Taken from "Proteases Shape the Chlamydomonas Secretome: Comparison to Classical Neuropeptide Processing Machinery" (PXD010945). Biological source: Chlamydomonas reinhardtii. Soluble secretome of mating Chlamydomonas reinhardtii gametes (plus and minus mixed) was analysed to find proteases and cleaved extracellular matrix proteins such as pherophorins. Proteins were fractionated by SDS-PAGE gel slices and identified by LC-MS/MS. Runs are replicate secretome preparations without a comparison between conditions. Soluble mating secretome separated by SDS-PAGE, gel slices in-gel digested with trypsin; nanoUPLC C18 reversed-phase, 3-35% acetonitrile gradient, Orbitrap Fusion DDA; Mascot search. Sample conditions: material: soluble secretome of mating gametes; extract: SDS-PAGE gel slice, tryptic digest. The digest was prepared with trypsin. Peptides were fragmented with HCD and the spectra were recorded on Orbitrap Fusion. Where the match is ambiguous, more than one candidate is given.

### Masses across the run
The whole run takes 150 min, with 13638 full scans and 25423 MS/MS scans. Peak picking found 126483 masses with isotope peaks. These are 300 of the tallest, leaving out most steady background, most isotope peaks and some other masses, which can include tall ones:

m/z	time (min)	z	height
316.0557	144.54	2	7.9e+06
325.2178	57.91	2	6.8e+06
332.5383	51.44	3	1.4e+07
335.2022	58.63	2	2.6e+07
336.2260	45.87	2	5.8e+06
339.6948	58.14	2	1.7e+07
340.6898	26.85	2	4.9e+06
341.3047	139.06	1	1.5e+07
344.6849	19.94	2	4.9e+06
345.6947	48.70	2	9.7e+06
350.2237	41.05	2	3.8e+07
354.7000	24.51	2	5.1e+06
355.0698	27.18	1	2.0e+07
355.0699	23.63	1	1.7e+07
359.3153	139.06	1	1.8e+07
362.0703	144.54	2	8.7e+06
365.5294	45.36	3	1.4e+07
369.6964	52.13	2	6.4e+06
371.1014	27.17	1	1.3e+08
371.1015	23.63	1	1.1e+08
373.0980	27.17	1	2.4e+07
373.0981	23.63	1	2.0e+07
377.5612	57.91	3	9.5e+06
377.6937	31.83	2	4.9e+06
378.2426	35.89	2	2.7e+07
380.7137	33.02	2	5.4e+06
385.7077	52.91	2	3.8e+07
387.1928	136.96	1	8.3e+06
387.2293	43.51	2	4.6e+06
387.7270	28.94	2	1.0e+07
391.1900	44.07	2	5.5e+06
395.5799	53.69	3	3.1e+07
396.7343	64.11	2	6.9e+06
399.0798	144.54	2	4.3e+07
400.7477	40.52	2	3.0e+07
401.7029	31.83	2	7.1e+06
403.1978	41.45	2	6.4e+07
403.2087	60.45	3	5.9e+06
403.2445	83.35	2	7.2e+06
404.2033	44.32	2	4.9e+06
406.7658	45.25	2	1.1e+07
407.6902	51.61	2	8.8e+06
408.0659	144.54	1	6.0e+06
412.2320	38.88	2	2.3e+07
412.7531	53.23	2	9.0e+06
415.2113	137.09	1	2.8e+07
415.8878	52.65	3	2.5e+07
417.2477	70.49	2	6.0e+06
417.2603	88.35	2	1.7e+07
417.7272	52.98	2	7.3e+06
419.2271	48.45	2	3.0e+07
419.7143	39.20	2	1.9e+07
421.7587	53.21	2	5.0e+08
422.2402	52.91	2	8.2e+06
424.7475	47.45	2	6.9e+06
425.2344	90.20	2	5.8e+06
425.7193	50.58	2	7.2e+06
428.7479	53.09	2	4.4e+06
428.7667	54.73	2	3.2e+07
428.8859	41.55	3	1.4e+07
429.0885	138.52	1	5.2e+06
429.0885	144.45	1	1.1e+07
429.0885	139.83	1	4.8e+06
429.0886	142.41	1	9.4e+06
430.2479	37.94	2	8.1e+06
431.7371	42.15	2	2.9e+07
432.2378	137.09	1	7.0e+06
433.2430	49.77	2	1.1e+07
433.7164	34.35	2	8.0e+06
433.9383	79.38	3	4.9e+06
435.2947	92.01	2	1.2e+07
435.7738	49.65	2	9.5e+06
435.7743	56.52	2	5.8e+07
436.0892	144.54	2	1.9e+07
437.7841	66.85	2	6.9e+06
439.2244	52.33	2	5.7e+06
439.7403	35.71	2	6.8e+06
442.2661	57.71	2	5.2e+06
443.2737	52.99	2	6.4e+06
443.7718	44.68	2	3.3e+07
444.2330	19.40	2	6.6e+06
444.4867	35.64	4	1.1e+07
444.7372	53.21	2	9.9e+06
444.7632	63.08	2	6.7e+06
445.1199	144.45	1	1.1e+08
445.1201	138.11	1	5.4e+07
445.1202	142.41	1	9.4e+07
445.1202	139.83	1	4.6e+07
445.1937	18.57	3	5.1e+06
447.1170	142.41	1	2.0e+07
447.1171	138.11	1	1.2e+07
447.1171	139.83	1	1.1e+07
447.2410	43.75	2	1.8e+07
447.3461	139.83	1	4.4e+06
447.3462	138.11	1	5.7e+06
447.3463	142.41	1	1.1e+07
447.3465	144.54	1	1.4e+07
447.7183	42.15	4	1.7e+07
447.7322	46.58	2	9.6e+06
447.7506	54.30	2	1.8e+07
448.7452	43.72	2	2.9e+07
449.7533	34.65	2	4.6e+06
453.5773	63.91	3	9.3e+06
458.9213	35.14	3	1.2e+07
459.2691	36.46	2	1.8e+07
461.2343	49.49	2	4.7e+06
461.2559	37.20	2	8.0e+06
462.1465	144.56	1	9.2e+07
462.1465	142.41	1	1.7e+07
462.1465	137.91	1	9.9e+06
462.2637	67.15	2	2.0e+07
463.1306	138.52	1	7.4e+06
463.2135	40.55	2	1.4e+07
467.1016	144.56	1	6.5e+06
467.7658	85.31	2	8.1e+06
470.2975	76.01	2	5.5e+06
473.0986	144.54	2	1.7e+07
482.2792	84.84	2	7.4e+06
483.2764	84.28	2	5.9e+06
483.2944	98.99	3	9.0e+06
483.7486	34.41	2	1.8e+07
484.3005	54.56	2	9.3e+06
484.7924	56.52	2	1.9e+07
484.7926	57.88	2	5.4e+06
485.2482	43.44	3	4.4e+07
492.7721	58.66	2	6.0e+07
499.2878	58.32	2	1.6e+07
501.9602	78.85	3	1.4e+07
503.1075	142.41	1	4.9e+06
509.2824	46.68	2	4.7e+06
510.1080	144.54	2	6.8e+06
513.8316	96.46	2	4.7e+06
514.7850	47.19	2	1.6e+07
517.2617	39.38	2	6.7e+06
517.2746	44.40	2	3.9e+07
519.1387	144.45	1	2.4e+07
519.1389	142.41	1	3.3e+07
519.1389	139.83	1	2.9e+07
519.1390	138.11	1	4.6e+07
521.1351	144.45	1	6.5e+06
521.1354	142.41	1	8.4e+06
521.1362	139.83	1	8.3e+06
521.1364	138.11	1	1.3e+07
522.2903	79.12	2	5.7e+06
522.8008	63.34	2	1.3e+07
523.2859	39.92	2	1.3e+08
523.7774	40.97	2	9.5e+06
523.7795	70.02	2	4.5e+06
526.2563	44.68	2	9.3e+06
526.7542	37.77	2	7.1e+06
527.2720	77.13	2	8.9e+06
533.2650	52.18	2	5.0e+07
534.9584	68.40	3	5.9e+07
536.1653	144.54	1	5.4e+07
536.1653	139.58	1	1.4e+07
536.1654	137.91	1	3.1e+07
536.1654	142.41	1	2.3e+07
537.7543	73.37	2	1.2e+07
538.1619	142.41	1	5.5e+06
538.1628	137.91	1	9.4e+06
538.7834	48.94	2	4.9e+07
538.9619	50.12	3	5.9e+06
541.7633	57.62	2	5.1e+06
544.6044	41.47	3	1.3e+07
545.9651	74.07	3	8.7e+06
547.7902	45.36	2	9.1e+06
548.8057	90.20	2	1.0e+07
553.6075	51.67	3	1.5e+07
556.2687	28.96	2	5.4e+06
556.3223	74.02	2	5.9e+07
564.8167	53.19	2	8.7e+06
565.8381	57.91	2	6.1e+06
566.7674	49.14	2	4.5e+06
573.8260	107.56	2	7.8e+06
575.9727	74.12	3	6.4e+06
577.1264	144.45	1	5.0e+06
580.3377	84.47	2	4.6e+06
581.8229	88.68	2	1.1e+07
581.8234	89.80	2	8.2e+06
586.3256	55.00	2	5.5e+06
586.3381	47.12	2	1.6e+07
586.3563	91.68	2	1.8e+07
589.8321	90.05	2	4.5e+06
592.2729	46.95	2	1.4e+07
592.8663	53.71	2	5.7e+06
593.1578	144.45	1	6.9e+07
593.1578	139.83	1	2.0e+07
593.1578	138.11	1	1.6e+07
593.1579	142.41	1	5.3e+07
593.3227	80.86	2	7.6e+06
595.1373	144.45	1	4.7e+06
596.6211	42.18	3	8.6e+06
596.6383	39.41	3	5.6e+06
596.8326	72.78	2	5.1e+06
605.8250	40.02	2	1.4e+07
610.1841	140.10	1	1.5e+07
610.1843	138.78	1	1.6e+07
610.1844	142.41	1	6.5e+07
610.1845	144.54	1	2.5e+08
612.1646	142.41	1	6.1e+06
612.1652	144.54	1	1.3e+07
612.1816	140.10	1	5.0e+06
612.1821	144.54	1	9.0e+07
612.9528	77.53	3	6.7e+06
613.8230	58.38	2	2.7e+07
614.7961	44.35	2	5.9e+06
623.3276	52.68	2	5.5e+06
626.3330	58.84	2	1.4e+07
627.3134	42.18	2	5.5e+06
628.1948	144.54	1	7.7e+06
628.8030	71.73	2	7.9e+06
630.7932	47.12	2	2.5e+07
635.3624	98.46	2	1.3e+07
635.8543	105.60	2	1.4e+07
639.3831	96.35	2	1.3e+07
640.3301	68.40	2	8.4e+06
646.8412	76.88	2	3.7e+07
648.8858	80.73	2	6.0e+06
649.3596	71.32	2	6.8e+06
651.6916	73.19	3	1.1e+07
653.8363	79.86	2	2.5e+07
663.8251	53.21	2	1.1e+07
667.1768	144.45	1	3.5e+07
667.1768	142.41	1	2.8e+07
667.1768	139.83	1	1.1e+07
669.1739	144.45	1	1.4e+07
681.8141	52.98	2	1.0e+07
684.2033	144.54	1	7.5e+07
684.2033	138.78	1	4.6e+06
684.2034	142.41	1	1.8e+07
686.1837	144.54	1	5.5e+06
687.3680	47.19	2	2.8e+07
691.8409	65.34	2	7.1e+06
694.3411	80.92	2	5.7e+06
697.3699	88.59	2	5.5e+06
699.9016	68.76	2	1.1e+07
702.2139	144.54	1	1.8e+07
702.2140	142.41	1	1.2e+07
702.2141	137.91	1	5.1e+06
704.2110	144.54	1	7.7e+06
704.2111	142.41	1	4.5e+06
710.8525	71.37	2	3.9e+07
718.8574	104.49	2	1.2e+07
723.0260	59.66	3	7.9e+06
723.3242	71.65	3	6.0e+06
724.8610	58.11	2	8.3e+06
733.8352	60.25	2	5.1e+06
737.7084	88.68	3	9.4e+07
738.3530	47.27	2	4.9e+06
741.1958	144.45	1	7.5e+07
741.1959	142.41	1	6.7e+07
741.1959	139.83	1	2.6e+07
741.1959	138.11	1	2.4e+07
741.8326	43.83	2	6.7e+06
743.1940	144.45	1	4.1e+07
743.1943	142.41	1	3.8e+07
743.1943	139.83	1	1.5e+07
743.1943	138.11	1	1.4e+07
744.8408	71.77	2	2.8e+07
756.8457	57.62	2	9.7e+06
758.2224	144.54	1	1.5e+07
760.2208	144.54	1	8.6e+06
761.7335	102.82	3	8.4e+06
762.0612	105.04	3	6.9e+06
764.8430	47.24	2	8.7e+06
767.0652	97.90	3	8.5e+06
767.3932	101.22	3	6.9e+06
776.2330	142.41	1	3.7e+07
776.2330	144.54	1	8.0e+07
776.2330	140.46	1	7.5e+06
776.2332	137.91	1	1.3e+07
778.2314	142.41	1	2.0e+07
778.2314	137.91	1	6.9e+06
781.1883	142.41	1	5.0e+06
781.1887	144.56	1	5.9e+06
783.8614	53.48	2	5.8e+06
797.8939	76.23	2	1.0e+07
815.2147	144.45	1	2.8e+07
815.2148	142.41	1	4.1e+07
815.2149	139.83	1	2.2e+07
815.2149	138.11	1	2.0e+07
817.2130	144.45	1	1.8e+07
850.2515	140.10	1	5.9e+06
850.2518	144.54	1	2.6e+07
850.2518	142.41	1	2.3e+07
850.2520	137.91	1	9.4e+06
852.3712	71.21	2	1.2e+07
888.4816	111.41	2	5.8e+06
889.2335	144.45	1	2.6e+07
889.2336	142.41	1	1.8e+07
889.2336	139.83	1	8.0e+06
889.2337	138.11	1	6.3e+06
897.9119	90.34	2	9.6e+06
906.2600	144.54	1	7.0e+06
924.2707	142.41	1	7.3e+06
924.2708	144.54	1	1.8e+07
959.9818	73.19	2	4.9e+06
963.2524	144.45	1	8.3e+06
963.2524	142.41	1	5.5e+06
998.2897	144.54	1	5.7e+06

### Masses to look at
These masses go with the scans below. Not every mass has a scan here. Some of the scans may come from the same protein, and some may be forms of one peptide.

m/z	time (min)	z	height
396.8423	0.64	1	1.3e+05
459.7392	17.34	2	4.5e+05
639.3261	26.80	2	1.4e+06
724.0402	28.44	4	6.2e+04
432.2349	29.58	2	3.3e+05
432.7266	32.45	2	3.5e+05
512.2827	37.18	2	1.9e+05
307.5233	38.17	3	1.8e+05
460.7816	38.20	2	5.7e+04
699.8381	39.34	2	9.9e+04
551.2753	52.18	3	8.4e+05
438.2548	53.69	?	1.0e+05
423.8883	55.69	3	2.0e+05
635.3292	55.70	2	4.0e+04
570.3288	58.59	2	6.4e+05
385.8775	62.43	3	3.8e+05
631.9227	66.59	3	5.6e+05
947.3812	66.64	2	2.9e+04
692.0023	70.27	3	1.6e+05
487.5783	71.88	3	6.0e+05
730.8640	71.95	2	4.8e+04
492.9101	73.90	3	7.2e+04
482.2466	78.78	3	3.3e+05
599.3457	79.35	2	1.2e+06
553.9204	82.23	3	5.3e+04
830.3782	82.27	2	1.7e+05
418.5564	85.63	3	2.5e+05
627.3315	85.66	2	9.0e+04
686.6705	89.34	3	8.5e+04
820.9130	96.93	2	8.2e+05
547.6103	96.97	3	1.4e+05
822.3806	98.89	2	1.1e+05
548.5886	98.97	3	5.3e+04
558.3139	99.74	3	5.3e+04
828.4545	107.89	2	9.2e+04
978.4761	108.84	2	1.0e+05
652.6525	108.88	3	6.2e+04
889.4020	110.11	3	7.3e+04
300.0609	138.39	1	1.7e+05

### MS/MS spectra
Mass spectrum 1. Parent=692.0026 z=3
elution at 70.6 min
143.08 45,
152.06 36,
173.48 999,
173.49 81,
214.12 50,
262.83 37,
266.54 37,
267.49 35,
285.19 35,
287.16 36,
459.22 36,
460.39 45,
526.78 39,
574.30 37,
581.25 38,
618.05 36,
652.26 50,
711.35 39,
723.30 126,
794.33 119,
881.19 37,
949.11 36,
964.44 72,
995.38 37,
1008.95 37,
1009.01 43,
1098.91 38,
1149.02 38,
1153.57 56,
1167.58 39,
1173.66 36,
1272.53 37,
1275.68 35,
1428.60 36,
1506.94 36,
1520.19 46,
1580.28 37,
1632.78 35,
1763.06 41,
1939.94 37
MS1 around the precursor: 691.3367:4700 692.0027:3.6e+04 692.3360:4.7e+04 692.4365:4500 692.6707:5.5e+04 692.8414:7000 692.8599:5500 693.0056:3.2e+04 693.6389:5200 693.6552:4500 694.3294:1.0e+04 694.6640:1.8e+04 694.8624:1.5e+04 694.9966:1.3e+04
Hits:
- AAAVEAKPDWAGLAAEM(ox)DNK: 90%
From: Uncharacterized protein (CHLRE_12g517150v5, A8J6A7)
Annotation: {"143.08": "b2+", "214.12": "b3+", "459.22": "y4-CH4SO+", "652.26": "y5+", "723.30": "y6+", "794.33": "y7+", "964.44": "y9+", "1167.58": "b12+", "1632.78": "y15+"}

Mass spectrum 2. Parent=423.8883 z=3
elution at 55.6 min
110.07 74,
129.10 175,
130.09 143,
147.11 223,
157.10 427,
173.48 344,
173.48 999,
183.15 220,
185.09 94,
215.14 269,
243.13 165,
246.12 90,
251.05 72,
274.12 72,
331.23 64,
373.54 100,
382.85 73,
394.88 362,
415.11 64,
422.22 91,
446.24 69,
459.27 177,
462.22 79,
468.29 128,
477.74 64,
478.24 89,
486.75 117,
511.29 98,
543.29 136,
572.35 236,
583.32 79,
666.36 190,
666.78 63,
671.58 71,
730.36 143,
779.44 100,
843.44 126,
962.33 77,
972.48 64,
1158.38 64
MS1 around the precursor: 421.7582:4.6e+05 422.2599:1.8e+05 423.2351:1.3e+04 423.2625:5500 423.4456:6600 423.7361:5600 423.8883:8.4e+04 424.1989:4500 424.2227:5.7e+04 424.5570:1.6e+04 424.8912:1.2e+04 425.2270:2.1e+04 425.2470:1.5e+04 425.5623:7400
Hits:
- SPLEIM(ox)DHALK: 99%
From: Uncharacterized protein (CHLRE_12g517150v5, A8J6A7)
Annotation: {"110.07": "imm H", "129.10": "y1-H2O+", "130.09": "y1-NH3+", "147.11": "y1+", "157.10": "a2+", "185.09": "b2+", "331.23": "y3+", "394.88": "y10+++", "422.22": "y7++", "468.29": "y4+", "477.74": "y8-H2O++", "486.75": "y8++", "511.29": "y9-CH4SO++", "543.29": "y9++", "583.32": "y5+", "666.36": "y6-CH4SO+", "730.36": "y6+", "779.44": "y7-CH4SO+", "843.44": "y7+", "972.48": "y8+"}

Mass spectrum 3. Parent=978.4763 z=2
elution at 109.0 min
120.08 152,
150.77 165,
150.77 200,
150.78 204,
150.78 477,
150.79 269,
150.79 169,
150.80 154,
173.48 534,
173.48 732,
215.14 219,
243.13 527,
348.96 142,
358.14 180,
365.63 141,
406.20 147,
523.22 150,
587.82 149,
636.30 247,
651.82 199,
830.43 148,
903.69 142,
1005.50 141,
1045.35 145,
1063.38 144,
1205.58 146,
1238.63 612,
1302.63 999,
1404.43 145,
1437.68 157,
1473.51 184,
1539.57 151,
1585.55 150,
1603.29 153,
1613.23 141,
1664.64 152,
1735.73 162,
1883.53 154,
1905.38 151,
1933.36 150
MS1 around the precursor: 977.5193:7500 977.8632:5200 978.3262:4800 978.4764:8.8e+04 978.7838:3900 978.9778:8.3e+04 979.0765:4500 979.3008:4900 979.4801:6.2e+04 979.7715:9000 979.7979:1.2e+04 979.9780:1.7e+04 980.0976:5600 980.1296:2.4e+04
Hits:
- IEYTFPEAQEVM(ox)DLVR: 90%
From: Uncharacterized protein (CHLRE_12g517150v5, A8J6A7)
Annotation: {"120.08": "imm F", "215.14": "a2+", "243.13": "b2+", "406.20": "b3+", "636.30": "b5-H2O+", "651.82": "y11++", "1005.50": "y8+", "1205.58": "y10+", "1238.63": "y11-CH4SO+", "1302.63": "y11+"}

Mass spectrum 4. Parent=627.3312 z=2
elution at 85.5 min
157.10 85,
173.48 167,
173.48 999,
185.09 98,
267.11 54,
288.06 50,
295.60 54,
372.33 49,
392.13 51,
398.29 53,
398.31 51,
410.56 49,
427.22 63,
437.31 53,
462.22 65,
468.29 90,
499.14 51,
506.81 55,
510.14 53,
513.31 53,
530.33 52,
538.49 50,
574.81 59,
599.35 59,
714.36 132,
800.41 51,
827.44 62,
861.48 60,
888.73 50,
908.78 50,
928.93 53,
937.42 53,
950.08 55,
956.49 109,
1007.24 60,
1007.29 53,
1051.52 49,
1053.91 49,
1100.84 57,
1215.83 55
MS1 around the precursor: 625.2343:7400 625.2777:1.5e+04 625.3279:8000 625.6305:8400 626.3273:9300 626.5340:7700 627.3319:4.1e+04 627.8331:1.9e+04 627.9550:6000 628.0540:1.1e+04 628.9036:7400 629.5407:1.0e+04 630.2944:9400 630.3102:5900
Relative to scan 2, this peptide measures about 16.00 Da lighter. Shared peaks include that scan's b2+ and y4+. Shifted by that mass: scan 2's y6+ to 714.36, y7+ to 827.44, y8+ to 956.49.
Hits:
- SPLEIMDHALK: 99%
From: Uncharacterized protein (CHLRE_12g517150v5, A8J6A7)
Annotation: {"157.10": "a2+", "185.09": "b2+", "427.22": "b4+", "462.22": "b8++", "468.29": "y4+", "574.81": "y10-H2O++", "714.36": "y6+", "827.44": "y7+", "956.49": "y8+"}

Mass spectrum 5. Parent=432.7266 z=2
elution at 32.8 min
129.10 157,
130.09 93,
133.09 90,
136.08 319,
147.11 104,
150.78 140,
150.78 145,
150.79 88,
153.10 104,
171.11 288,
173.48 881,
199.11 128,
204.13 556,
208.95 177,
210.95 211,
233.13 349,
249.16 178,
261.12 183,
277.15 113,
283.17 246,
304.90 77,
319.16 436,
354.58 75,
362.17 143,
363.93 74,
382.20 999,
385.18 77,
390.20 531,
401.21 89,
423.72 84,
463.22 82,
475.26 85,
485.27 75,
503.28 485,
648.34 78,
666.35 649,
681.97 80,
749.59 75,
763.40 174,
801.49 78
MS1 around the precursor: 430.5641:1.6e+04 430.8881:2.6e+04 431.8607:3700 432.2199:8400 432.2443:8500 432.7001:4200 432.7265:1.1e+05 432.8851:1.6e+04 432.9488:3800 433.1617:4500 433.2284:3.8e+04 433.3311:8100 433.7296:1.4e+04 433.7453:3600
Hits:
- TPYLAN(deam)GK: 99%
From: 4-hydroxy-tetrahydrodipicolinate synthase (CHLRE_02g107300v5, A0A2K3E2N0)
Annotation: {"129.10": "y1-H2O+", "130.09": "y1-NH3+", "136.08": "imm Y", "147.11": "y1+", "171.11": "a2+", "199.11": "b2+", "204.13": "y2+", "233.13": "internal-PY-CO", "249.16": "internal-YL-CO", "261.12": "internal-PY", "277.15": "internal-YL", "319.16": "y3+", "362.17": "b3+", "382.20": "y7++", "390.20": "y4+", "423.72": "prec-H2O++", "463.22": "internal-YLAN(deam)", "475.26": "b4+", "503.28": "y5+", "666.35": "y6+", "763.40": "y7+"}

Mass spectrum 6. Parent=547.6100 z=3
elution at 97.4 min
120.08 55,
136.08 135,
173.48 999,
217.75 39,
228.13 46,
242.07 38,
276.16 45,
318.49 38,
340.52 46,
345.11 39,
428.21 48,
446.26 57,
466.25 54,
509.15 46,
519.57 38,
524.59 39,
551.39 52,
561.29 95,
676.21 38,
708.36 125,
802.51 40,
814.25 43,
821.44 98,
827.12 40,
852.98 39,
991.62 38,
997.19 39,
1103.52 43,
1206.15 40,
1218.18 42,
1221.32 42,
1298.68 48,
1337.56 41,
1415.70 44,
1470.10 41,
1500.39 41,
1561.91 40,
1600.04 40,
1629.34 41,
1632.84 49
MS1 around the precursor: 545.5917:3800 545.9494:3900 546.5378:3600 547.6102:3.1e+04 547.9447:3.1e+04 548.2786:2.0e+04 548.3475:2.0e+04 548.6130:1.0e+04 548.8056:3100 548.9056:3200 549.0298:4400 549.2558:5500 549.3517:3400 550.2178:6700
Hits:
- LNAETYQLFDAVEK: 99%
From: Uncharacterized protein (CHLRE_12g517150v5, A8J6A7)
Annotation: {"120.08": "imm F", "136.08": "imm Y", "228.13": "b2+", "276.16": "y2+", "428.21": "b4+", "446.26": "y4+", "466.25": "y8-H2O++", "561.29": "y5+", "708.36": "y6+", "821.44": "y7+"}

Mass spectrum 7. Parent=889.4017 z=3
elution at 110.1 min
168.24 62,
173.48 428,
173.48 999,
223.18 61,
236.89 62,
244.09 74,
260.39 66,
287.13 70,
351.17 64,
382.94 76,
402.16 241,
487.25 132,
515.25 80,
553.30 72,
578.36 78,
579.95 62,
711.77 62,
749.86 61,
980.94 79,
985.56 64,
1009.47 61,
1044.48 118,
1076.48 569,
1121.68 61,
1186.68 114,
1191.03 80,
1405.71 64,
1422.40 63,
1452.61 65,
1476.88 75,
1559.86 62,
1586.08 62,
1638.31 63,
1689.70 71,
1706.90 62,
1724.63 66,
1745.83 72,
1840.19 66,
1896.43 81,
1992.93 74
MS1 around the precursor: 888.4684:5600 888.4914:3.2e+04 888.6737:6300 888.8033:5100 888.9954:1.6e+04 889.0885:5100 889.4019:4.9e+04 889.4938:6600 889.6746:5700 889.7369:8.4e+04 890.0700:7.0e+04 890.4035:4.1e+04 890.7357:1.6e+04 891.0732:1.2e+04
Hits:
- TGQDIPDDVVM(ox)EIC(cam)QHSNFLGM(ox)K: 60%
From: 4-hydroxy-tetrahydrodipicolinate synthase (CHLRE_02g107300v5, A0A2K3E2N0), if the peptide is right
Annotation: {"287.13": "b3+", "351.17": "y3+", "402.16": "b4+", "487.25": "a5+", "515.25": "b5+", "1044.48": "y18-CH4SO++", "1076.48": "y18++"}

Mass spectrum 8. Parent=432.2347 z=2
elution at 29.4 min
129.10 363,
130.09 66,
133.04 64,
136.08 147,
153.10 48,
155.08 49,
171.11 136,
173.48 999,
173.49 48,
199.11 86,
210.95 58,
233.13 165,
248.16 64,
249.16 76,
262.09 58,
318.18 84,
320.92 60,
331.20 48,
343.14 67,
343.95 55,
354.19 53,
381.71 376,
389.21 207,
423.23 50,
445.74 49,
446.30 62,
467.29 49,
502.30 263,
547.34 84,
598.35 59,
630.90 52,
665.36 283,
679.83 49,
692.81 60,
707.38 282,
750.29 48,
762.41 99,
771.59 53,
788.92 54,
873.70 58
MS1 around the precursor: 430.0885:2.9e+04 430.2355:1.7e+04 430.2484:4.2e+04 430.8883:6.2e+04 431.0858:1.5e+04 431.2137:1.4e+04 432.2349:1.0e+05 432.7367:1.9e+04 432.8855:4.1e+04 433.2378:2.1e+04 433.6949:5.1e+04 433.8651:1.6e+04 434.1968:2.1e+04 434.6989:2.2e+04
Relative to scan 5, this peptide measures about 0.98 Da lighter. Shared peaks include scan 5's b2+. Shifted by that mass: that scan's y3+ to 318.18, y4+ to 389.21, y5+ to 502.30, y6+ to 665.36, y7+ to 762.41.
Hits:
- TPYLANGK: 99%
From: 4-hydroxy-tetrahydrodipicolinate synthase (CHLRE_02g107300v5, A0A2K3E2N0)
Annotation: {"129.10": "y1-H2O+", "130.09": "y1-NH3+", "136.08": "imm Y", "171.11": "a2+", "199.11": "b2+", "318.18": "y3+", "381.71": "y7++", "389.21": "y4+", "423.23": "prec-H2O++", "502.30": "y5+", "665.36": "y6+", "762.41": "y7+"}

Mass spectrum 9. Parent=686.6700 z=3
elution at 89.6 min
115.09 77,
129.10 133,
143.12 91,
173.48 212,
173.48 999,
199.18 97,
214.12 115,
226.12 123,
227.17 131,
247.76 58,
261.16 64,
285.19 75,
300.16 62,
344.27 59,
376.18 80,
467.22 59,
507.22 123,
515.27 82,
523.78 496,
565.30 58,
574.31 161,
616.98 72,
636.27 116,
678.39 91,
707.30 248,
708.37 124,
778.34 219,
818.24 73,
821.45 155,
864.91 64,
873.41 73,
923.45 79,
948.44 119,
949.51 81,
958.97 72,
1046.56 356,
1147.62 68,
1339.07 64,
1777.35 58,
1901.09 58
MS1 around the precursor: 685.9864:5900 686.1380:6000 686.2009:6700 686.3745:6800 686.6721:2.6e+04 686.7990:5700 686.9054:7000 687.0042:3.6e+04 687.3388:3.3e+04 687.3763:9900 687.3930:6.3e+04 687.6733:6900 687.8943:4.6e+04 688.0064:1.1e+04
Against scan 1, this peptide measures about 16.00 Da lighter. The peaks in common include that scan's b3+. Shifted by that mass: scan 1's y5+ to 636.27, y6+ to 707.30, y7+ to 778.34, y9+ to 948.44.
Hits:
- AAAVEAKPDWAGLAAEMDNK: 90%
From: Uncharacterized protein (CHLRE_12g517150v5, A8J6A7)
Annotation: {"115.09": "a2+", "129.10": "y1-H2O+", "214.12": "b3+", "261.16": "y2+", "300.16": "internal-AVE", "376.18": "y3+", "507.22": "y4+", "636.27": "y5+", "707.30": "y6+", "778.34": "y7+", "873.41": "y16++", "948.44": "y9+"}

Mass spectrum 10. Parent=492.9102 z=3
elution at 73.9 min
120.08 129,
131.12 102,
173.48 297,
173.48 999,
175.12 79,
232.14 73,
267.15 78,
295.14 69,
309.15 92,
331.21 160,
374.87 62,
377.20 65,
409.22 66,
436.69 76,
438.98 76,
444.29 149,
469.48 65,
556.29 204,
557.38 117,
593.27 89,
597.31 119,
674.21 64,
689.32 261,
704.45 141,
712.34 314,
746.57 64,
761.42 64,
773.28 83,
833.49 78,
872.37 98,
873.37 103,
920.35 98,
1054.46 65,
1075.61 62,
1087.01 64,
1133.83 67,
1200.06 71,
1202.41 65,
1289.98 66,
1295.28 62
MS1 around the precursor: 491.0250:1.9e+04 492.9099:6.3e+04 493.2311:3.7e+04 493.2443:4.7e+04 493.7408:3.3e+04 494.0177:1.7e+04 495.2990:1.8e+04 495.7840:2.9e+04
Hits:
- VM(diox)EDHEFILVGR: 80%
From: 4-hydroxy-tetrahydrodipicolinate synthase (CHLRE_02g107300v5, A0A2K3E2N0), if the peptide is right
Annotation: {"120.08": "imm F", "175.12": "y1+", "232.14": "y2+", "331.21": "y3+", "444.29": "y4+", "557.38": "y5+", "689.32": "y11++", "704.45": "y6+", "773.28": "b6+", "833.49": "y7+", "920.35": "b7+"}

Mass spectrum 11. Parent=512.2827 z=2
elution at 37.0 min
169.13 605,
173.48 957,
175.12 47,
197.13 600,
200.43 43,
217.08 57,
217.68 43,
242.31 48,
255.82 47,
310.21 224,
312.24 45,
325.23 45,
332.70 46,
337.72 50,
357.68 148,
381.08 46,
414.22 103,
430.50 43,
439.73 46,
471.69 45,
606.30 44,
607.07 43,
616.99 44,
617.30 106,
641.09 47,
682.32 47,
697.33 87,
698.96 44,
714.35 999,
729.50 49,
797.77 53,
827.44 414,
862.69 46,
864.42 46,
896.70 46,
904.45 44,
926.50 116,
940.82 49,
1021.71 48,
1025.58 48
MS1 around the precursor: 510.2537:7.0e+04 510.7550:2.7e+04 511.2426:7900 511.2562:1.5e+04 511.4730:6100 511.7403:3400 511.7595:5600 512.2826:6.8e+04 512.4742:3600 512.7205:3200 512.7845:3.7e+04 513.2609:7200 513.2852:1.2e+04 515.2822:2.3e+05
Hits:
- PVLPNQAER: 99%
From: Uncharacterized protein (CHLRE_12g517150v5, A8J6A7)
Annotation: {"169.13": "a2+", "175.12": "y1+", "197.13": "b2+", "310.21": "b3+", "357.68": "y6++", "414.22": "y7++", "617.30": "y5+", "697.33": "y6-NH3+", "714.35": "y6+", "827.44": "y7+", "926.50": "y8+"}

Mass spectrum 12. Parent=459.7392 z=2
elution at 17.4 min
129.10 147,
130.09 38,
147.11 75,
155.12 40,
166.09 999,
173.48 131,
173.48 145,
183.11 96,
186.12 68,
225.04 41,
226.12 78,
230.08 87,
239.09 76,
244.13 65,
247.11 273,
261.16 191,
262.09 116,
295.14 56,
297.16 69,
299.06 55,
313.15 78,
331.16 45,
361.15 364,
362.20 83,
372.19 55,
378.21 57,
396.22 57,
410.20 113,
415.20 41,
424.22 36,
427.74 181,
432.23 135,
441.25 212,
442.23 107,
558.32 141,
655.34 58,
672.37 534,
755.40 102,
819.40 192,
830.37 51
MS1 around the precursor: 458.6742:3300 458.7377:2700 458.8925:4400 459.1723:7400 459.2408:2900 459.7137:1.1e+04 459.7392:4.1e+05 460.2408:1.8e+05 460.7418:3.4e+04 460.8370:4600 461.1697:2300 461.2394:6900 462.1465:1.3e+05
Hits:
- VM(ox)NVPTNK: 99%
From: Uncharacterized protein (CHLRE_12g517150v5, A8J6A7)
Annotation: {"129.10": "y1-H2O+", "130.09": "y1-NH3+", "147.11": "y1+", "183.11": "b2-CH4SO+", "244.13": "y2-NH3+", "247.11": "b2+", "261.16": "y2+", "262.09": "internal-M(ox)N", "295.14": "internal-PTN-H2O", "297.16": "b3-CH4SO+", "313.15": "internal-PTN", "361.15": "b3+", "362.20": "y3+", "378.21": "y7-CH4SO++", "396.22": "b4-CH4SO+", "410.20": "y7++", "427.74": "prec-CH4SO++", "441.25": "y4-H2O+", "442.23": "y4-NH3+", "558.32": "y5+", "655.34": "y6-NH3+", "672.37": "y6+", "755.40": "y7-CH4SO+", "819.40": "y7+"}

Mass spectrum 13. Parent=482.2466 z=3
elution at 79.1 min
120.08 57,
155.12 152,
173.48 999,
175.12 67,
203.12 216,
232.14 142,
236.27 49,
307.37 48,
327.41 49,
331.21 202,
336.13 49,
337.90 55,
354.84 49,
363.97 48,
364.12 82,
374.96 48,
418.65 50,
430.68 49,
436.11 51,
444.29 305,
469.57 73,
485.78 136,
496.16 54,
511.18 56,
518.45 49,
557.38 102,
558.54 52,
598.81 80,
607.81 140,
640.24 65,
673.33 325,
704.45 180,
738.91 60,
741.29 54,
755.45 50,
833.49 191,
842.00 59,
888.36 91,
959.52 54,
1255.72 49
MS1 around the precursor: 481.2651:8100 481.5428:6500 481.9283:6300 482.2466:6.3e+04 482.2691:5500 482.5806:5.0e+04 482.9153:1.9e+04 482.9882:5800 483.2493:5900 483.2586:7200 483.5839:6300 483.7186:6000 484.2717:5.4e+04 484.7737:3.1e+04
Hits:
- VMEDHEFILVGR: 99%
From: 4-hydroxy-tetrahydrodipicolinate synthase (CHLRE_02g107300v5, A0A2K3E2N0)
Annotation: {"120.08": "imm F", "175.12": "y1+", "203.12": "a2+", "232.14": "y2+", "331.21": "y3+", "444.29": "y4+", "485.78": "y8++", "511.18": "internal-EDHE", "557.38": "y5+", "598.81": "y10-H2O++", "607.81": "y10++", "673.33": "y11++", "704.45": "y6+", "741.29": "b6+", "833.49": "y7+", "888.36": "b7+"}

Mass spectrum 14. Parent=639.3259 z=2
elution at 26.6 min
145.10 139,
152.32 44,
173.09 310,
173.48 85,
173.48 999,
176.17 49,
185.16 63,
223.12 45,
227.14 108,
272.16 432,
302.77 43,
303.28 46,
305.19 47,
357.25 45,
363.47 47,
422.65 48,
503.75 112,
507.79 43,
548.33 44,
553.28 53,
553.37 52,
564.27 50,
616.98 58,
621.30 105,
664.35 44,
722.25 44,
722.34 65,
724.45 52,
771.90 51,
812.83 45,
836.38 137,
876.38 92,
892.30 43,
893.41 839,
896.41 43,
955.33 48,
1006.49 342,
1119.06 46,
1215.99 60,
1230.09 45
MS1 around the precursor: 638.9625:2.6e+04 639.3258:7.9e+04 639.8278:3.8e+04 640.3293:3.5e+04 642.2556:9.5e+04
Hits:
- TAVIGNTGSNSTR: 99%
From: 4-hydroxy-tetrahydrodipicolinate synthase (CHLRE_02g107300v5, A0A2K3E2N0)
Annotation: {"145.10": "a2+", "173.09": "b2+", "272.16": "b3+", "503.75": "y10++", "553.28": "y11++", "564.27": "y5+", "621.30": "y6+", "722.34": "y7+", "836.38": "y8+", "876.38": "y9-NH3+", "893.41": "y9+", "1006.49": "y10+"}

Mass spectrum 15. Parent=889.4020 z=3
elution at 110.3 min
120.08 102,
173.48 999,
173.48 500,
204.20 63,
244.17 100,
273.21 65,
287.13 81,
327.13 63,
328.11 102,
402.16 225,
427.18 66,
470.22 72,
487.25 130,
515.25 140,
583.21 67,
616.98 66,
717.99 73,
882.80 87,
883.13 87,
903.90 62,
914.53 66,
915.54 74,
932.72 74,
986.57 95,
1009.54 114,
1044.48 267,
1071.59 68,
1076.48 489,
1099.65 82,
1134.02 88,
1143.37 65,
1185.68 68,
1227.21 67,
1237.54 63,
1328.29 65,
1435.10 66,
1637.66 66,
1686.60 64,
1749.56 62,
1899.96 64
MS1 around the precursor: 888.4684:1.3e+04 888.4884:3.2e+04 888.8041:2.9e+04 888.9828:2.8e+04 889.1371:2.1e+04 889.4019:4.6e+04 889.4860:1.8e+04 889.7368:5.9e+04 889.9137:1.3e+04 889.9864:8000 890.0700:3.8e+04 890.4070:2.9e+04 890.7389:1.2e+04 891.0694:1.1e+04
Hits:
- TGQDIPDDVVM(ox)EIC(cam)QHSNFLGM(ox)K: 60%
From: 4-hydroxy-tetrahydrodipicolinate synthase (CHLRE_02g107300v5, A0A2K3E2N0), if the peptide is right
Annotation: {"120.08": "imm F", "287.13": "b3+", "328.11": "internal-PDD", "402.16": "b4+", "427.18": "internal-PDDV", "487.25": "a5+", "515.25": "b5+", "1044.48": "y18-CH4SO++", "1076.48": "y18++", "1237.54": "y10+"}

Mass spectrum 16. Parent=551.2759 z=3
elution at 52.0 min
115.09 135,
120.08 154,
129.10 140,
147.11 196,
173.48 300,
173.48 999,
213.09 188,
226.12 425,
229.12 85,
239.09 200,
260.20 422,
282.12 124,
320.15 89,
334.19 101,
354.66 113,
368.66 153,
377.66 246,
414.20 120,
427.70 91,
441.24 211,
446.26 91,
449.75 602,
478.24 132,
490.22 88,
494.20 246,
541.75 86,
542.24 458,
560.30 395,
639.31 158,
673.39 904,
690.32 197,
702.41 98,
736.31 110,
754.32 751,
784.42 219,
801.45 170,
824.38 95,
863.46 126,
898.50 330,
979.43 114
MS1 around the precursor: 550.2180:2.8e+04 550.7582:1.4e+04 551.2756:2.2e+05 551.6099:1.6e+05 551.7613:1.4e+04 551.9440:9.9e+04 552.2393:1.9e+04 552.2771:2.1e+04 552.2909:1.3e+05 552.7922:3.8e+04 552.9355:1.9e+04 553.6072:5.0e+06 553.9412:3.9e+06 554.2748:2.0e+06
Hits:
- LM(ox)HGSPDPQLNADLK: 99%
From: 4-hydroxy-tetrahydrodipicolinate synthase (CHLRE_02g107300v5, A0A2K3E2N0)
Annotation: {"129.10": "y1-H2O+", "147.11": "y1+", "213.09": "internal-PD", "226.12": "internal-PQ", "229.12": "internal-DL", "260.20": "y2+", "282.12": "internal-HGS", "320.15": "b6++", "334.19": "b3-CH4SO+", "368.66": "b7-H2O++", "377.66": "b7++", "414.20": "internal-LNAD", "441.24": "y8-NH3++", "446.26": "y4+", "449.75": "y8++", "478.24": "b5-CH4SO+", "490.22": "b9++", "542.24": "b5+", "560.30": "y5+", "639.31": "internal-PQLNAD", "673.39": "y6+", "690.32": "b7-CH4SO+", "736.31": "b7-H2O+", "754.32": "b7+", "784.42": "y7-NH3+", "801.45": "y7+", "898.50": "y8+", "979.43": "b9+"}

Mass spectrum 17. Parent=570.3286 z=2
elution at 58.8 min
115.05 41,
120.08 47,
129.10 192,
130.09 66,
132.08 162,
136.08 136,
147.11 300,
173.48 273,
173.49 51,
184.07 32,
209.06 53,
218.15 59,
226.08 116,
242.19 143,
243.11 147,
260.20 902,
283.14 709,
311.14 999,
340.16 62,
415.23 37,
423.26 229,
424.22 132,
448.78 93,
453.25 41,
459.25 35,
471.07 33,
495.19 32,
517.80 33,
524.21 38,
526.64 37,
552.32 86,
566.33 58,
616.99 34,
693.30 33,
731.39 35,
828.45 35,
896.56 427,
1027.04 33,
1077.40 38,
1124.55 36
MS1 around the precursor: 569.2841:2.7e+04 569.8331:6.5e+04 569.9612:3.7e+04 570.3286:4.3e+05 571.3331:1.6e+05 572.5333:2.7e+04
Hits:
- NQPNQLLLAK selected as M+1: 55%
From: Vacuolar protein 8 (CHLRE_01g032000v5, A0A2K3E6S2), if the peptide is right
Annotation: {"129.10": "y1-H2O+", "130.09": "y1-NH3+", "147.11": "y1+", "218.15": "y2+", "226.08": "b2-NH3+", "243.11": "b2+", "340.16": "b3+", "448.78": "y8++", "453.25": "internal-PNQL", "566.33": "internal-PNQLL", "896.56": "y8+"}

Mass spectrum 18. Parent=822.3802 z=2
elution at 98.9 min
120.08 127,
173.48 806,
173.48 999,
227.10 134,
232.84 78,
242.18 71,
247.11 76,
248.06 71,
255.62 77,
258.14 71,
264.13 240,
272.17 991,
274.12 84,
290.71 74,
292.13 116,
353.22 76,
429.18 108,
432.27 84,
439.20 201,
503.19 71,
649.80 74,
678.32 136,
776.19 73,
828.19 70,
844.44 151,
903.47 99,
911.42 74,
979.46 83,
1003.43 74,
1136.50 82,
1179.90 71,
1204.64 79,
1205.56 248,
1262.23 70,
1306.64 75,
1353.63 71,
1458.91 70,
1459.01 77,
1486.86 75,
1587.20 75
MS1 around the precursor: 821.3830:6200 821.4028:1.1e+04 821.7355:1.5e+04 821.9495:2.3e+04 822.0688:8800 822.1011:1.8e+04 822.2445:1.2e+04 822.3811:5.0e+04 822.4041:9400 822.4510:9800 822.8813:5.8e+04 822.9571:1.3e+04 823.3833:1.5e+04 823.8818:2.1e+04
Hits:
- QYFPEMAVGFSDPR: 90%
From: spermidine synthase (CHLRE_12g558450v5, A8JGX0)
Annotation: {"120.08": "imm F", "264.13": "a2+", "272.17": "y2+", "274.12": "b2-H2O+", "292.13": "b2+", "429.18": "internal-PEMA", "439.20": "b3+", "678.32": "y6+", "979.46": "y9+", "1205.56": "y11+"}

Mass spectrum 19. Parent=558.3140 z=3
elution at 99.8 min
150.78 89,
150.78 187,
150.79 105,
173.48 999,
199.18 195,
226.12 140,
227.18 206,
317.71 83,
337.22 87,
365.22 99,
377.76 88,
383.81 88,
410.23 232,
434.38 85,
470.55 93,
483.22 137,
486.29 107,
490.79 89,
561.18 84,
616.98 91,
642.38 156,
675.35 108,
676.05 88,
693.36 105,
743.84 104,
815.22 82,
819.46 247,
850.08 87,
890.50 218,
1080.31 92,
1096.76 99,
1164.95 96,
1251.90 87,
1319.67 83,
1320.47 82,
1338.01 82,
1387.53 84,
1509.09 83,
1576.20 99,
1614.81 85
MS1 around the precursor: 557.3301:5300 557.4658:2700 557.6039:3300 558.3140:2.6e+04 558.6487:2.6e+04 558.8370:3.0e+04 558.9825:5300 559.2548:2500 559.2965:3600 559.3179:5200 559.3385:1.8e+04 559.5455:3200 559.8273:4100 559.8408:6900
Hits:
- QAEPGPLPQLGVPELK: 90%
From: spermidine synthase (CHLRE_12g558450v5, A8JGX0)
Annotation: {"483.22": "b5+", "486.29": "y4+", "490.79": "y9++", "642.38": "y6+", "675.35": "b7-H2O+", "693.36": "b7+"}

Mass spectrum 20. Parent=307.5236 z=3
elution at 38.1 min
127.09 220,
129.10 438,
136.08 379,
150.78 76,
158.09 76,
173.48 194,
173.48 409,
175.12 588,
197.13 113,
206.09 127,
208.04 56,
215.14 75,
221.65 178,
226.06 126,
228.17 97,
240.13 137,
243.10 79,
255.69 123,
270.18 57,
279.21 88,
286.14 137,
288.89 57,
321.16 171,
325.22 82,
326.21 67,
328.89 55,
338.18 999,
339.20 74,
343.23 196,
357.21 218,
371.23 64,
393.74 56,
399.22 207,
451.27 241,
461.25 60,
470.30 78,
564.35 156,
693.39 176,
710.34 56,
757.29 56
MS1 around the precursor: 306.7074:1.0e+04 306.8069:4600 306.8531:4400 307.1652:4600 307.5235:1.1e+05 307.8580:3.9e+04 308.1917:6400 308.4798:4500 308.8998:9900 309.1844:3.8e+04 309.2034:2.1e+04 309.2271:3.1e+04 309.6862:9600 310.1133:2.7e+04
Hits:
- VKEILYR: 99%
From: spermidine synthase (CHLRE_12g558450v5, A8JGX0)
Annotation: {"136.08": "imm Y", "158.09": "y1-NH3+", "175.12": "y1+", "228.17": "b2+", "321.16": "y2-NH3+", "338.18": "y2+", "339.20": "b3-H2O+", "357.21": "b3+", "371.23": "internal-KEI", "451.27": "y3+", "470.30": "b4+", "564.35": "y4+", "693.39": "y5+"}

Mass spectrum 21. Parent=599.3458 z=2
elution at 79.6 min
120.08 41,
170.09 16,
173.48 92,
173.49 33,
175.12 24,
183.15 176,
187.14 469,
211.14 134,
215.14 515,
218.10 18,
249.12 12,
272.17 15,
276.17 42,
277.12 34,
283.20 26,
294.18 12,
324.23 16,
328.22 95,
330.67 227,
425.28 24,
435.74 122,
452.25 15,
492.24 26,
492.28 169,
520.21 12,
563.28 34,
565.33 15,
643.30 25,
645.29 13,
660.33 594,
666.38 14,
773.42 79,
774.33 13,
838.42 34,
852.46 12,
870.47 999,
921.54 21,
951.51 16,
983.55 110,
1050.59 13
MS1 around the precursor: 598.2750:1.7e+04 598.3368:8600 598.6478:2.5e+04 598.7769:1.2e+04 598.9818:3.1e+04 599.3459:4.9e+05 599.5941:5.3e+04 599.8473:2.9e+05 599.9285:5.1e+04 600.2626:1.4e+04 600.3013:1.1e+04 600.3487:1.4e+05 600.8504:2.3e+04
Hits:
- TLLPLPASETR: 99%
From: 4-hydroxy-tetrahydrodipicolinate synthase (CHLRE_02g107300v5, A0A2K3E2N0)
Annotation: {"175.12": "y1+", "183.15": "internal-LP-CO", "187.14": "a2+", "211.14": "internal-LP", "215.14": "b2+", "276.17": "y2+", "324.23": "internal-LLP", "328.22": "b3+", "330.67": "y6++", "425.28": "b4+", "435.74": "y8++", "492.24": "y4+", "492.28": "y9++", "563.28": "y5+", "643.30": "y6-NH3+", "660.33": "y6+", "773.42": "y7+", "852.46": "y8-H2O+", "870.47": "y8+", "983.55": "y9+"}

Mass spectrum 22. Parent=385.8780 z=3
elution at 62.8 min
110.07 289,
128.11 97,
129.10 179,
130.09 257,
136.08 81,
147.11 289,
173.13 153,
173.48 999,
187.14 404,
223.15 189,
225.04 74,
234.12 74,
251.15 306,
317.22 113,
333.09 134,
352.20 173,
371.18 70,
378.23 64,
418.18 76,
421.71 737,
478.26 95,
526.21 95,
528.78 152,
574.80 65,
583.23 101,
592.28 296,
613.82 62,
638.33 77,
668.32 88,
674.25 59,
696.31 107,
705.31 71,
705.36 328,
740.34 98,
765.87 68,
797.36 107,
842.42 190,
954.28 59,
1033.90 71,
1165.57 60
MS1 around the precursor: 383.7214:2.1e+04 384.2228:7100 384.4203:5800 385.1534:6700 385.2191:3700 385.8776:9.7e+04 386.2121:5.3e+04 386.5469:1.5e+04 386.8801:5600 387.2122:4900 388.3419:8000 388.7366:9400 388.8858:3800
Hits:
- VTLHIC(cam)DGIK: 99%
From: spermidine synthase (CHLRE_12g558450v5, A8JGX0)
Annotation: {"110.07": "imm H", "129.10": "y1-H2O+", "130.09": "y1-NH3+", "147.11": "y1+", "173.13": "a2+", "223.15": "internal-LH-CO", "251.15": "internal-LH", "317.22": "y3+", "333.09": "internal-C(cam)DG", "352.20": "internal-TLH", "421.71": "y7++", "478.26": "y8++", "526.21": "internal-HIC(cam)D", "528.78": "y9++", "592.28": "y5+", "705.36": "y6+", "842.42": "y7+"}

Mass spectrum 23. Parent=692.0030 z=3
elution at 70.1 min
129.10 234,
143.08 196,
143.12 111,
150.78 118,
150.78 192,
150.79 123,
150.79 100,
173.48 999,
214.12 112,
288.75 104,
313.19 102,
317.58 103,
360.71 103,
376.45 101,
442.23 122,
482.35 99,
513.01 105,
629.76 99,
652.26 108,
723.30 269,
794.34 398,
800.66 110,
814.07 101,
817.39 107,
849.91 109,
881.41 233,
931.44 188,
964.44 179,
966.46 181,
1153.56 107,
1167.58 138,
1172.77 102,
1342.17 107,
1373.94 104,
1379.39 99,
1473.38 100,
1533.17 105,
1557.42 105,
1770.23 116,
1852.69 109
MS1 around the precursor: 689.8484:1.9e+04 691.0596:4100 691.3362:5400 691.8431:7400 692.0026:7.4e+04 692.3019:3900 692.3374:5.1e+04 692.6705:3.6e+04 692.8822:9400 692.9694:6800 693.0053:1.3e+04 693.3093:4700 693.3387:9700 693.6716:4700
Same precursor as scan 1. The peaks in common include that scan's b2+, b3+, b12+, y5+, y6+, y7+ and y9+.
Hits:
- AAAVEAKPDWAGLAAEM(ox)DNK: 99%
From: Uncharacterized protein (CHLRE_12g517150v5, A8J6A7)
Annotation: {"129.10": "y1-H2O+", "143.08": "b2+", "214.12": "b3+", "313.19": "b4+", "360.71": "b8-H2O++", "442.23": "b5+", "652.26": "y5+", "723.30": "y6+", "794.34": "y7+", "849.91": "b17++", "881.41": "y16++", "964.44": "y9+", "966.46": "y18++", "1167.58": "b12+"}

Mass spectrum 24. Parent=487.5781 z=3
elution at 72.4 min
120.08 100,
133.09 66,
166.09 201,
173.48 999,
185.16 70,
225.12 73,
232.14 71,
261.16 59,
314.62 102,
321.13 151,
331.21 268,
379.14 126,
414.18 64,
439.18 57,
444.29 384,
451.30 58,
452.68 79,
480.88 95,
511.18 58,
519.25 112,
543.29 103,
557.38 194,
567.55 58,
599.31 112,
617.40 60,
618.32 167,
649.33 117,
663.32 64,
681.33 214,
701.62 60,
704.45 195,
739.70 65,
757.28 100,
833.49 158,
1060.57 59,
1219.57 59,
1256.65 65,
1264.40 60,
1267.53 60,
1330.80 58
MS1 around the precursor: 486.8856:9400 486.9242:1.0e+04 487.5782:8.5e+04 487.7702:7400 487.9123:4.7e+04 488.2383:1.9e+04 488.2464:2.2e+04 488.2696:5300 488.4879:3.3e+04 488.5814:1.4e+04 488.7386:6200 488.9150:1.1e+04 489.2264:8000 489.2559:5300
Compared with scan 13, this peptide measures about 15.99 Da heavier. The peaks in common include that scan's y2+, y3+, y4+, y5+, y6+ and y7+. Moved by the same mass, divided by the ion's charge: scan 13's b6+ to 757.28, y11++ to 681.33.
Hits:
- VM(ox)EDHEFILVGR: 99%
From: 4-hydroxy-tetrahydrodipicolinate synthase (CHLRE_02g107300v5, A0A2K3E2N0)
Annotation: {"120.08": "imm F", "232.14": "y2+", "261.16": "internal-FI", "314.62": "b5++", "331.21": "y3+", "379.14": "b6++", "414.18": "internal-HEF", "444.29": "y4+", "452.68": "b7++", "511.18": "internal-EDHE", "543.29": "y9++", "557.38": "y5+", "649.33": "y11-CH4SO++", "681.33": "y11++", "704.45": "y6+", "757.28": "b6+", "833.49": "y7+"}

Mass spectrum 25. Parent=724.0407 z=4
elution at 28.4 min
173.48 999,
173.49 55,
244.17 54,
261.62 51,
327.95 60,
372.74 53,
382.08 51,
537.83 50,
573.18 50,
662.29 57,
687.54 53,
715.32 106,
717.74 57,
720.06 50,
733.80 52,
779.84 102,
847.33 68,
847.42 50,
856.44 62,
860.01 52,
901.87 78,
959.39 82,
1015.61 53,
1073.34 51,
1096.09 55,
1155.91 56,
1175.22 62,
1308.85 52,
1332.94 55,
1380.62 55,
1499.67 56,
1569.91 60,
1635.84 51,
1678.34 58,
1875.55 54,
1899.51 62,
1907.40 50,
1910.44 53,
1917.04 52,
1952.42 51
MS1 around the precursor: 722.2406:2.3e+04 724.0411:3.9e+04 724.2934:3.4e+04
Hits:
- KEESEEDEDDEEGEEEEPEEEKPK: 90%
From: DEK-C domain-containing protein (CHLRE_12g513150v5, A8JH97)
Annotation: {"244.17": "y2+", "715.32": "y12++", "779.84": "y13++", "847.33": "b7+", "856.44": "y7+", "901.87": "y15++", "959.39": "y16++"}

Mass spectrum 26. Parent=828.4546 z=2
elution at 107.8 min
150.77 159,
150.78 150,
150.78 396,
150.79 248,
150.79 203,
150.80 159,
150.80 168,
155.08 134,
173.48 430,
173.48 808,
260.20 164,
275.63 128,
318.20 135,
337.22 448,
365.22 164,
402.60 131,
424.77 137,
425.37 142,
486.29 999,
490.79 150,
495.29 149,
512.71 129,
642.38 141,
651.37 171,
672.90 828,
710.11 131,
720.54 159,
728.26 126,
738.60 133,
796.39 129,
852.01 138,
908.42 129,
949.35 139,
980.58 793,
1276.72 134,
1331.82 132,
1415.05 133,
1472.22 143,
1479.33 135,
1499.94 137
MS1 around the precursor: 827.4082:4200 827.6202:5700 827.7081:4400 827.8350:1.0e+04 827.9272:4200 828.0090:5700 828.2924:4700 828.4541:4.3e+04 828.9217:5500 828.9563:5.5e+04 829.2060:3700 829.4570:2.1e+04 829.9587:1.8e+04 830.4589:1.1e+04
Against scan 19, this peptide measures about 17.03 Da lighter. Recurring here: scan 19's y4+, y6+ and y9++.
Hits:
- (pyro)-QAEPGPLPQLGVPELK: 90%
From: spermidine synthase (CHLRE_12g558450v5, A8JGX0)
Annotation: {"155.08": "a2+", "260.20": "y2+", "365.22": "internal-PGPL", "486.29": "y4+", "490.79": "y9++", "495.29": "internal-PQLGV", "642.38": "y6+", "672.90": "y13++", "980.58": "y9+"}

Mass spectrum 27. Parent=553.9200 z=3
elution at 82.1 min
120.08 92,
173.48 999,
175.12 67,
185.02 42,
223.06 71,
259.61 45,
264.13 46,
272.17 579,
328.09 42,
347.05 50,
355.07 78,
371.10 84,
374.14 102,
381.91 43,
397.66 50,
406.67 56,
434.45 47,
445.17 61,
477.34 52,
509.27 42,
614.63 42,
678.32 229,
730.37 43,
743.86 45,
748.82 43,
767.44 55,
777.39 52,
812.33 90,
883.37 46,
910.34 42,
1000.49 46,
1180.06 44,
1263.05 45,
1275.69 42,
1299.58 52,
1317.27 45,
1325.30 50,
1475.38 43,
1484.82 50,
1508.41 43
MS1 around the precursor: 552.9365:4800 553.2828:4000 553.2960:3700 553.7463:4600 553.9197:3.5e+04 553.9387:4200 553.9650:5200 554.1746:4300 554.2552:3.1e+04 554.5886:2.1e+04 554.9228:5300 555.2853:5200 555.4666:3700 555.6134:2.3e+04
Hits:
- QYFPEM(ox)AVGFSDPR: 90%
From: spermidine synthase (CHLRE_12g558450v5, A8JGX0)
Annotation: {"120.08": "imm F", "175.12": "y1+", "264.13": "a2+", "272.17": "y2+", "374.14": "internal-PEM(ox)", "445.17": "internal-PEM(ox)A", "678.32": "y6+", "777.39": "y7+", "812.33": "b6+", "883.37": "b7+"}

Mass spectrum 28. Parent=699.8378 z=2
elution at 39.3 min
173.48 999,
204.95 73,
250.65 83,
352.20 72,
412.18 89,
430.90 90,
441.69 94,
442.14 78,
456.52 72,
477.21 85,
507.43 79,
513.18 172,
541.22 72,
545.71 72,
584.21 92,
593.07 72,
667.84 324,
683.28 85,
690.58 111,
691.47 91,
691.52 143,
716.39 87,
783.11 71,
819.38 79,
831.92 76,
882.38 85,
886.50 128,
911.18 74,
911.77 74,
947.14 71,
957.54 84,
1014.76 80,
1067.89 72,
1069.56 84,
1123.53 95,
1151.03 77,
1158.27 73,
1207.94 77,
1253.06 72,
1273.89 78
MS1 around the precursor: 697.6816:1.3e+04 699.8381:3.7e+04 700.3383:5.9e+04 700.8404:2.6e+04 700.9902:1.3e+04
Hits:
- (ac)-M(ox)DHAAVAQAAVEK: 99%
From: Vacuolar protein 8 (CHLRE_01g032000v5, A0A2K3E6S2)
Annotation: {"441.69": "b8++", "442.14": "b3+", "477.21": "b9++", "513.18": "b4+", "584.21": "b5+", "667.84": "prec-CH4SO++", "683.28": "b6+", "716.39": "y7+", "882.38": "b8+", "886.50": "y9+", "957.54": "y10+", "1123.53": "b11+"}

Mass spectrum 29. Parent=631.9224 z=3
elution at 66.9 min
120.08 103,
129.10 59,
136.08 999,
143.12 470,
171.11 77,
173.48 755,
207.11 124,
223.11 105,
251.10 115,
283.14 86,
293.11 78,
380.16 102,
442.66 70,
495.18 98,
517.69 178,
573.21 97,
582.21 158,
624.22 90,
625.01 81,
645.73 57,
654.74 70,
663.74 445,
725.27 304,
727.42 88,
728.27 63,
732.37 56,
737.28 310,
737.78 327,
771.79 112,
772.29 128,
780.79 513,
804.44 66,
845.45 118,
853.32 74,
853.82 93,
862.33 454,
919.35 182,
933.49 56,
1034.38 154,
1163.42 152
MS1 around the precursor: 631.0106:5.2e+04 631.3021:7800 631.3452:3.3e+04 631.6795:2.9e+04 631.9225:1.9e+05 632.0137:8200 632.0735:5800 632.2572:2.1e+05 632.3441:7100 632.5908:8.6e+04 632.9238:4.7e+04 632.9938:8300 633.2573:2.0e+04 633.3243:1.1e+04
Hits:
- GLYSFYEDGHTEC(cam)C(cam)R: 99%
From: Uncharacterized protein (CHLRE_12g517150v5, A8J6A7)
Annotation: {"120.08": "imm F", "136.08": "imm Y", "143.12": "a2+", "171.11": "b2+", "223.11": "internal-YS-CO", "251.10": "internal-YS", "293.11": "internal-YE", "495.18": "y3+", "517.69": "y8++", "573.21": "y9-H2O++", "582.21": "y9++", "624.22": "y4+", "654.74": "y10-H2O++", "663.74": "y10++", "725.27": "y5+", "728.27": "y11-H2O++", "737.28": "y11++", "737.78": "y11++ isotope", "771.79": "y12-H2O++", "772.29": "y12-H2O++ isotope", "780.79": "y12++", "853.32": "y13-H2O++", "853.82": "y13-H2O++ isotope", "862.33": "y6+", "919.35": "y7+", "1034.38": "y8+", "1163.42": "y9+"}

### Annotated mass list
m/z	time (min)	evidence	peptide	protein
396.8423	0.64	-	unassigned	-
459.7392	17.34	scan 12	VM(ox)NVPTNK	Uncharacterized protein (A8J6A7)
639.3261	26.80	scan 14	TAVIGNTGSNSTR	4-hydroxy-tetrahydrodipicolinate synthase (A0A2K3E2N0)
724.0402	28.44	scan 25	KEESEEDEDDEEGEEEEPEEEKPK	DEK-C domain-containing protein (A8JH97)
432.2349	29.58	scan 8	TPYLANGK	4-hydroxy-tetrahydrodipicolinate synthase (A0A2K3E2N0)
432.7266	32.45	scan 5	TPYLAN(deam)GK	4-hydroxy-tetrahydrodipicolinate synthase (A0A2K3E2N0)
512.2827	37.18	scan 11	PVLPNQAER	Uncharacterized protein (A8J6A7)
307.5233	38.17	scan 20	VKEILYR	spermidine synthase (A8JGX0)
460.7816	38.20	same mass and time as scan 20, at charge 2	VKEILYR	spermidine synthase (A8JGX0)
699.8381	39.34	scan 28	(ac)-M(ox)DHAAVAQAAVEK	Vacuolar protein 8 (A0A2K3E6S2)
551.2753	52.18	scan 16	LM(ox)HGSPDPQLNADLK	4-hydroxy-tetrahydrodipicolinate synthase (A0A2K3E2N0)
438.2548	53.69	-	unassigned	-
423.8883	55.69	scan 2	SPLEIM(ox)DHALK	Uncharacterized protein (A8J6A7)
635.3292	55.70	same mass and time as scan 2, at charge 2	SPLEIM(ox)DHALK	Uncharacterized protein (A8J6A7)
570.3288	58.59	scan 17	NQPNQLLLAK selected as M+1 (uncertain)	Vacuolar protein 8 (A0A2K3E6S2), if the peptide is right
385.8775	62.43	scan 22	VTLHIC(cam)DGIK	spermidine synthase (A8JGX0)
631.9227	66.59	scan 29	GLYSFYEDGHTEC(cam)C(cam)R	Uncharacterized protein (A8J6A7)
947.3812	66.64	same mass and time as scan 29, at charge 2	GLYSFYEDGHTEC(cam)C(cam)R	Uncharacterized protein (A8J6A7)
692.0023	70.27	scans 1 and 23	AAAVEAKPDWAGLAAEM(ox)DNK	Uncharacterized protein (A8J6A7)
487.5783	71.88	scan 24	VM(ox)EDHEFILVGR	4-hydroxy-tetrahydrodipicolinate synthase (A0A2K3E2N0)
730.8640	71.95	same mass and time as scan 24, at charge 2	VM(ox)EDHEFILVGR	4-hydroxy-tetrahydrodipicolinate synthase (A0A2K3E2N0)
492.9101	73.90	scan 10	VM(diox)EDHEFILVGR (uncertain)	4-hydroxy-tetrahydrodipicolinate synthase (A0A2K3E2N0), if the peptide is right
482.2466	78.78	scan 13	VMEDHEFILVGR	4-hydroxy-tetrahydrodipicolinate synthase (A0A2K3E2N0)
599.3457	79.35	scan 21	TLLPLPASETR	4-hydroxy-tetrahydrodipicolinate synthase (A0A2K3E2N0)
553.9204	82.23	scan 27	QYFPEM(ox)AVGFSDPR	spermidine synthase (A8JGX0)
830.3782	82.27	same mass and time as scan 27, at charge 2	QYFPEM(ox)AVGFSDPR	spermidine synthase (A8JGX0)
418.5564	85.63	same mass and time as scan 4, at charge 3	SPLEIMDHALK	Uncharacterized protein (A8J6A7)
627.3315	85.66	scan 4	SPLEIMDHALK	Uncharacterized protein (A8J6A7)
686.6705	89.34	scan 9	AAAVEAKPDWAGLAAEMDNK	Uncharacterized protein (A8J6A7)
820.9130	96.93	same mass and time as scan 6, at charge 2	LNAETYQLFDAVEK	Uncharacterized protein (A8J6A7)
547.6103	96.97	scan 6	LNAETYQLFDAVEK	Uncharacterized protein (A8J6A7)
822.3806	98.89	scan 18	QYFPEMAVGFSDPR	spermidine synthase (A8JGX0)
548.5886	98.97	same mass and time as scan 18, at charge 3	QYFPEMAVGFSDPR	spermidine synthase (A8JGX0)
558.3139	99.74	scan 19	QAEPGPLPQLGVPELK	spermidine synthase (A8JGX0)
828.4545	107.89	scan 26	(pyro)-QAEPGPLPQLGVPELK	spermidine synthase (A8JGX0)
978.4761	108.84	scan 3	IEYTFPEAQEVM(ox)DLVR	Uncharacterized protein (A8J6A7)
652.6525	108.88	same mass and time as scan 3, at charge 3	IEYTFPEAQEVM(ox)DLVR	Uncharacterized protein (A8J6A7)
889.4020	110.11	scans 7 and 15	TGQDIPDDVVM(ox)EIC(cam)QHSNFLGM(ox)K (uncertain)	4-hydroxy-tetrahydrodipicolinate synthase (A0A2K3E2N0), if the peptide is right
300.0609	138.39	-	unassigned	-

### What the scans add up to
- Scans 1, 2, 3, 4, 6, 9, 11, 12, 23 and 29: 7 peptides of Uncharacterized protein (CHLRE_12g517150v5, A8J6A7). These scans cover residues 35-65, 104-117, 123-138, 141-155, 227-234 and 251-259 of its 413 residues.
- Scans 5, 8, 13, 14, 16, 21 and 24: 5 peptides of 4-hydroxy-tetrahydrodipicolinate synthase (CHLRE_02g107300v5, A0A2K3E2N0). These scans cover residues 32-42, 59-66, 119-131, 260-274 and 337-348 of its 349 residues. Scans 7, 10 and 15 may belong here too.
- Scans 18, 19, 20, 22, 26 and 27: 4 peptides of spermidine synthase (CHLRE_12g558450v5, A8JGX0). These scans cover residues 35-41, 134-157 and 275-290 of its 318 residues.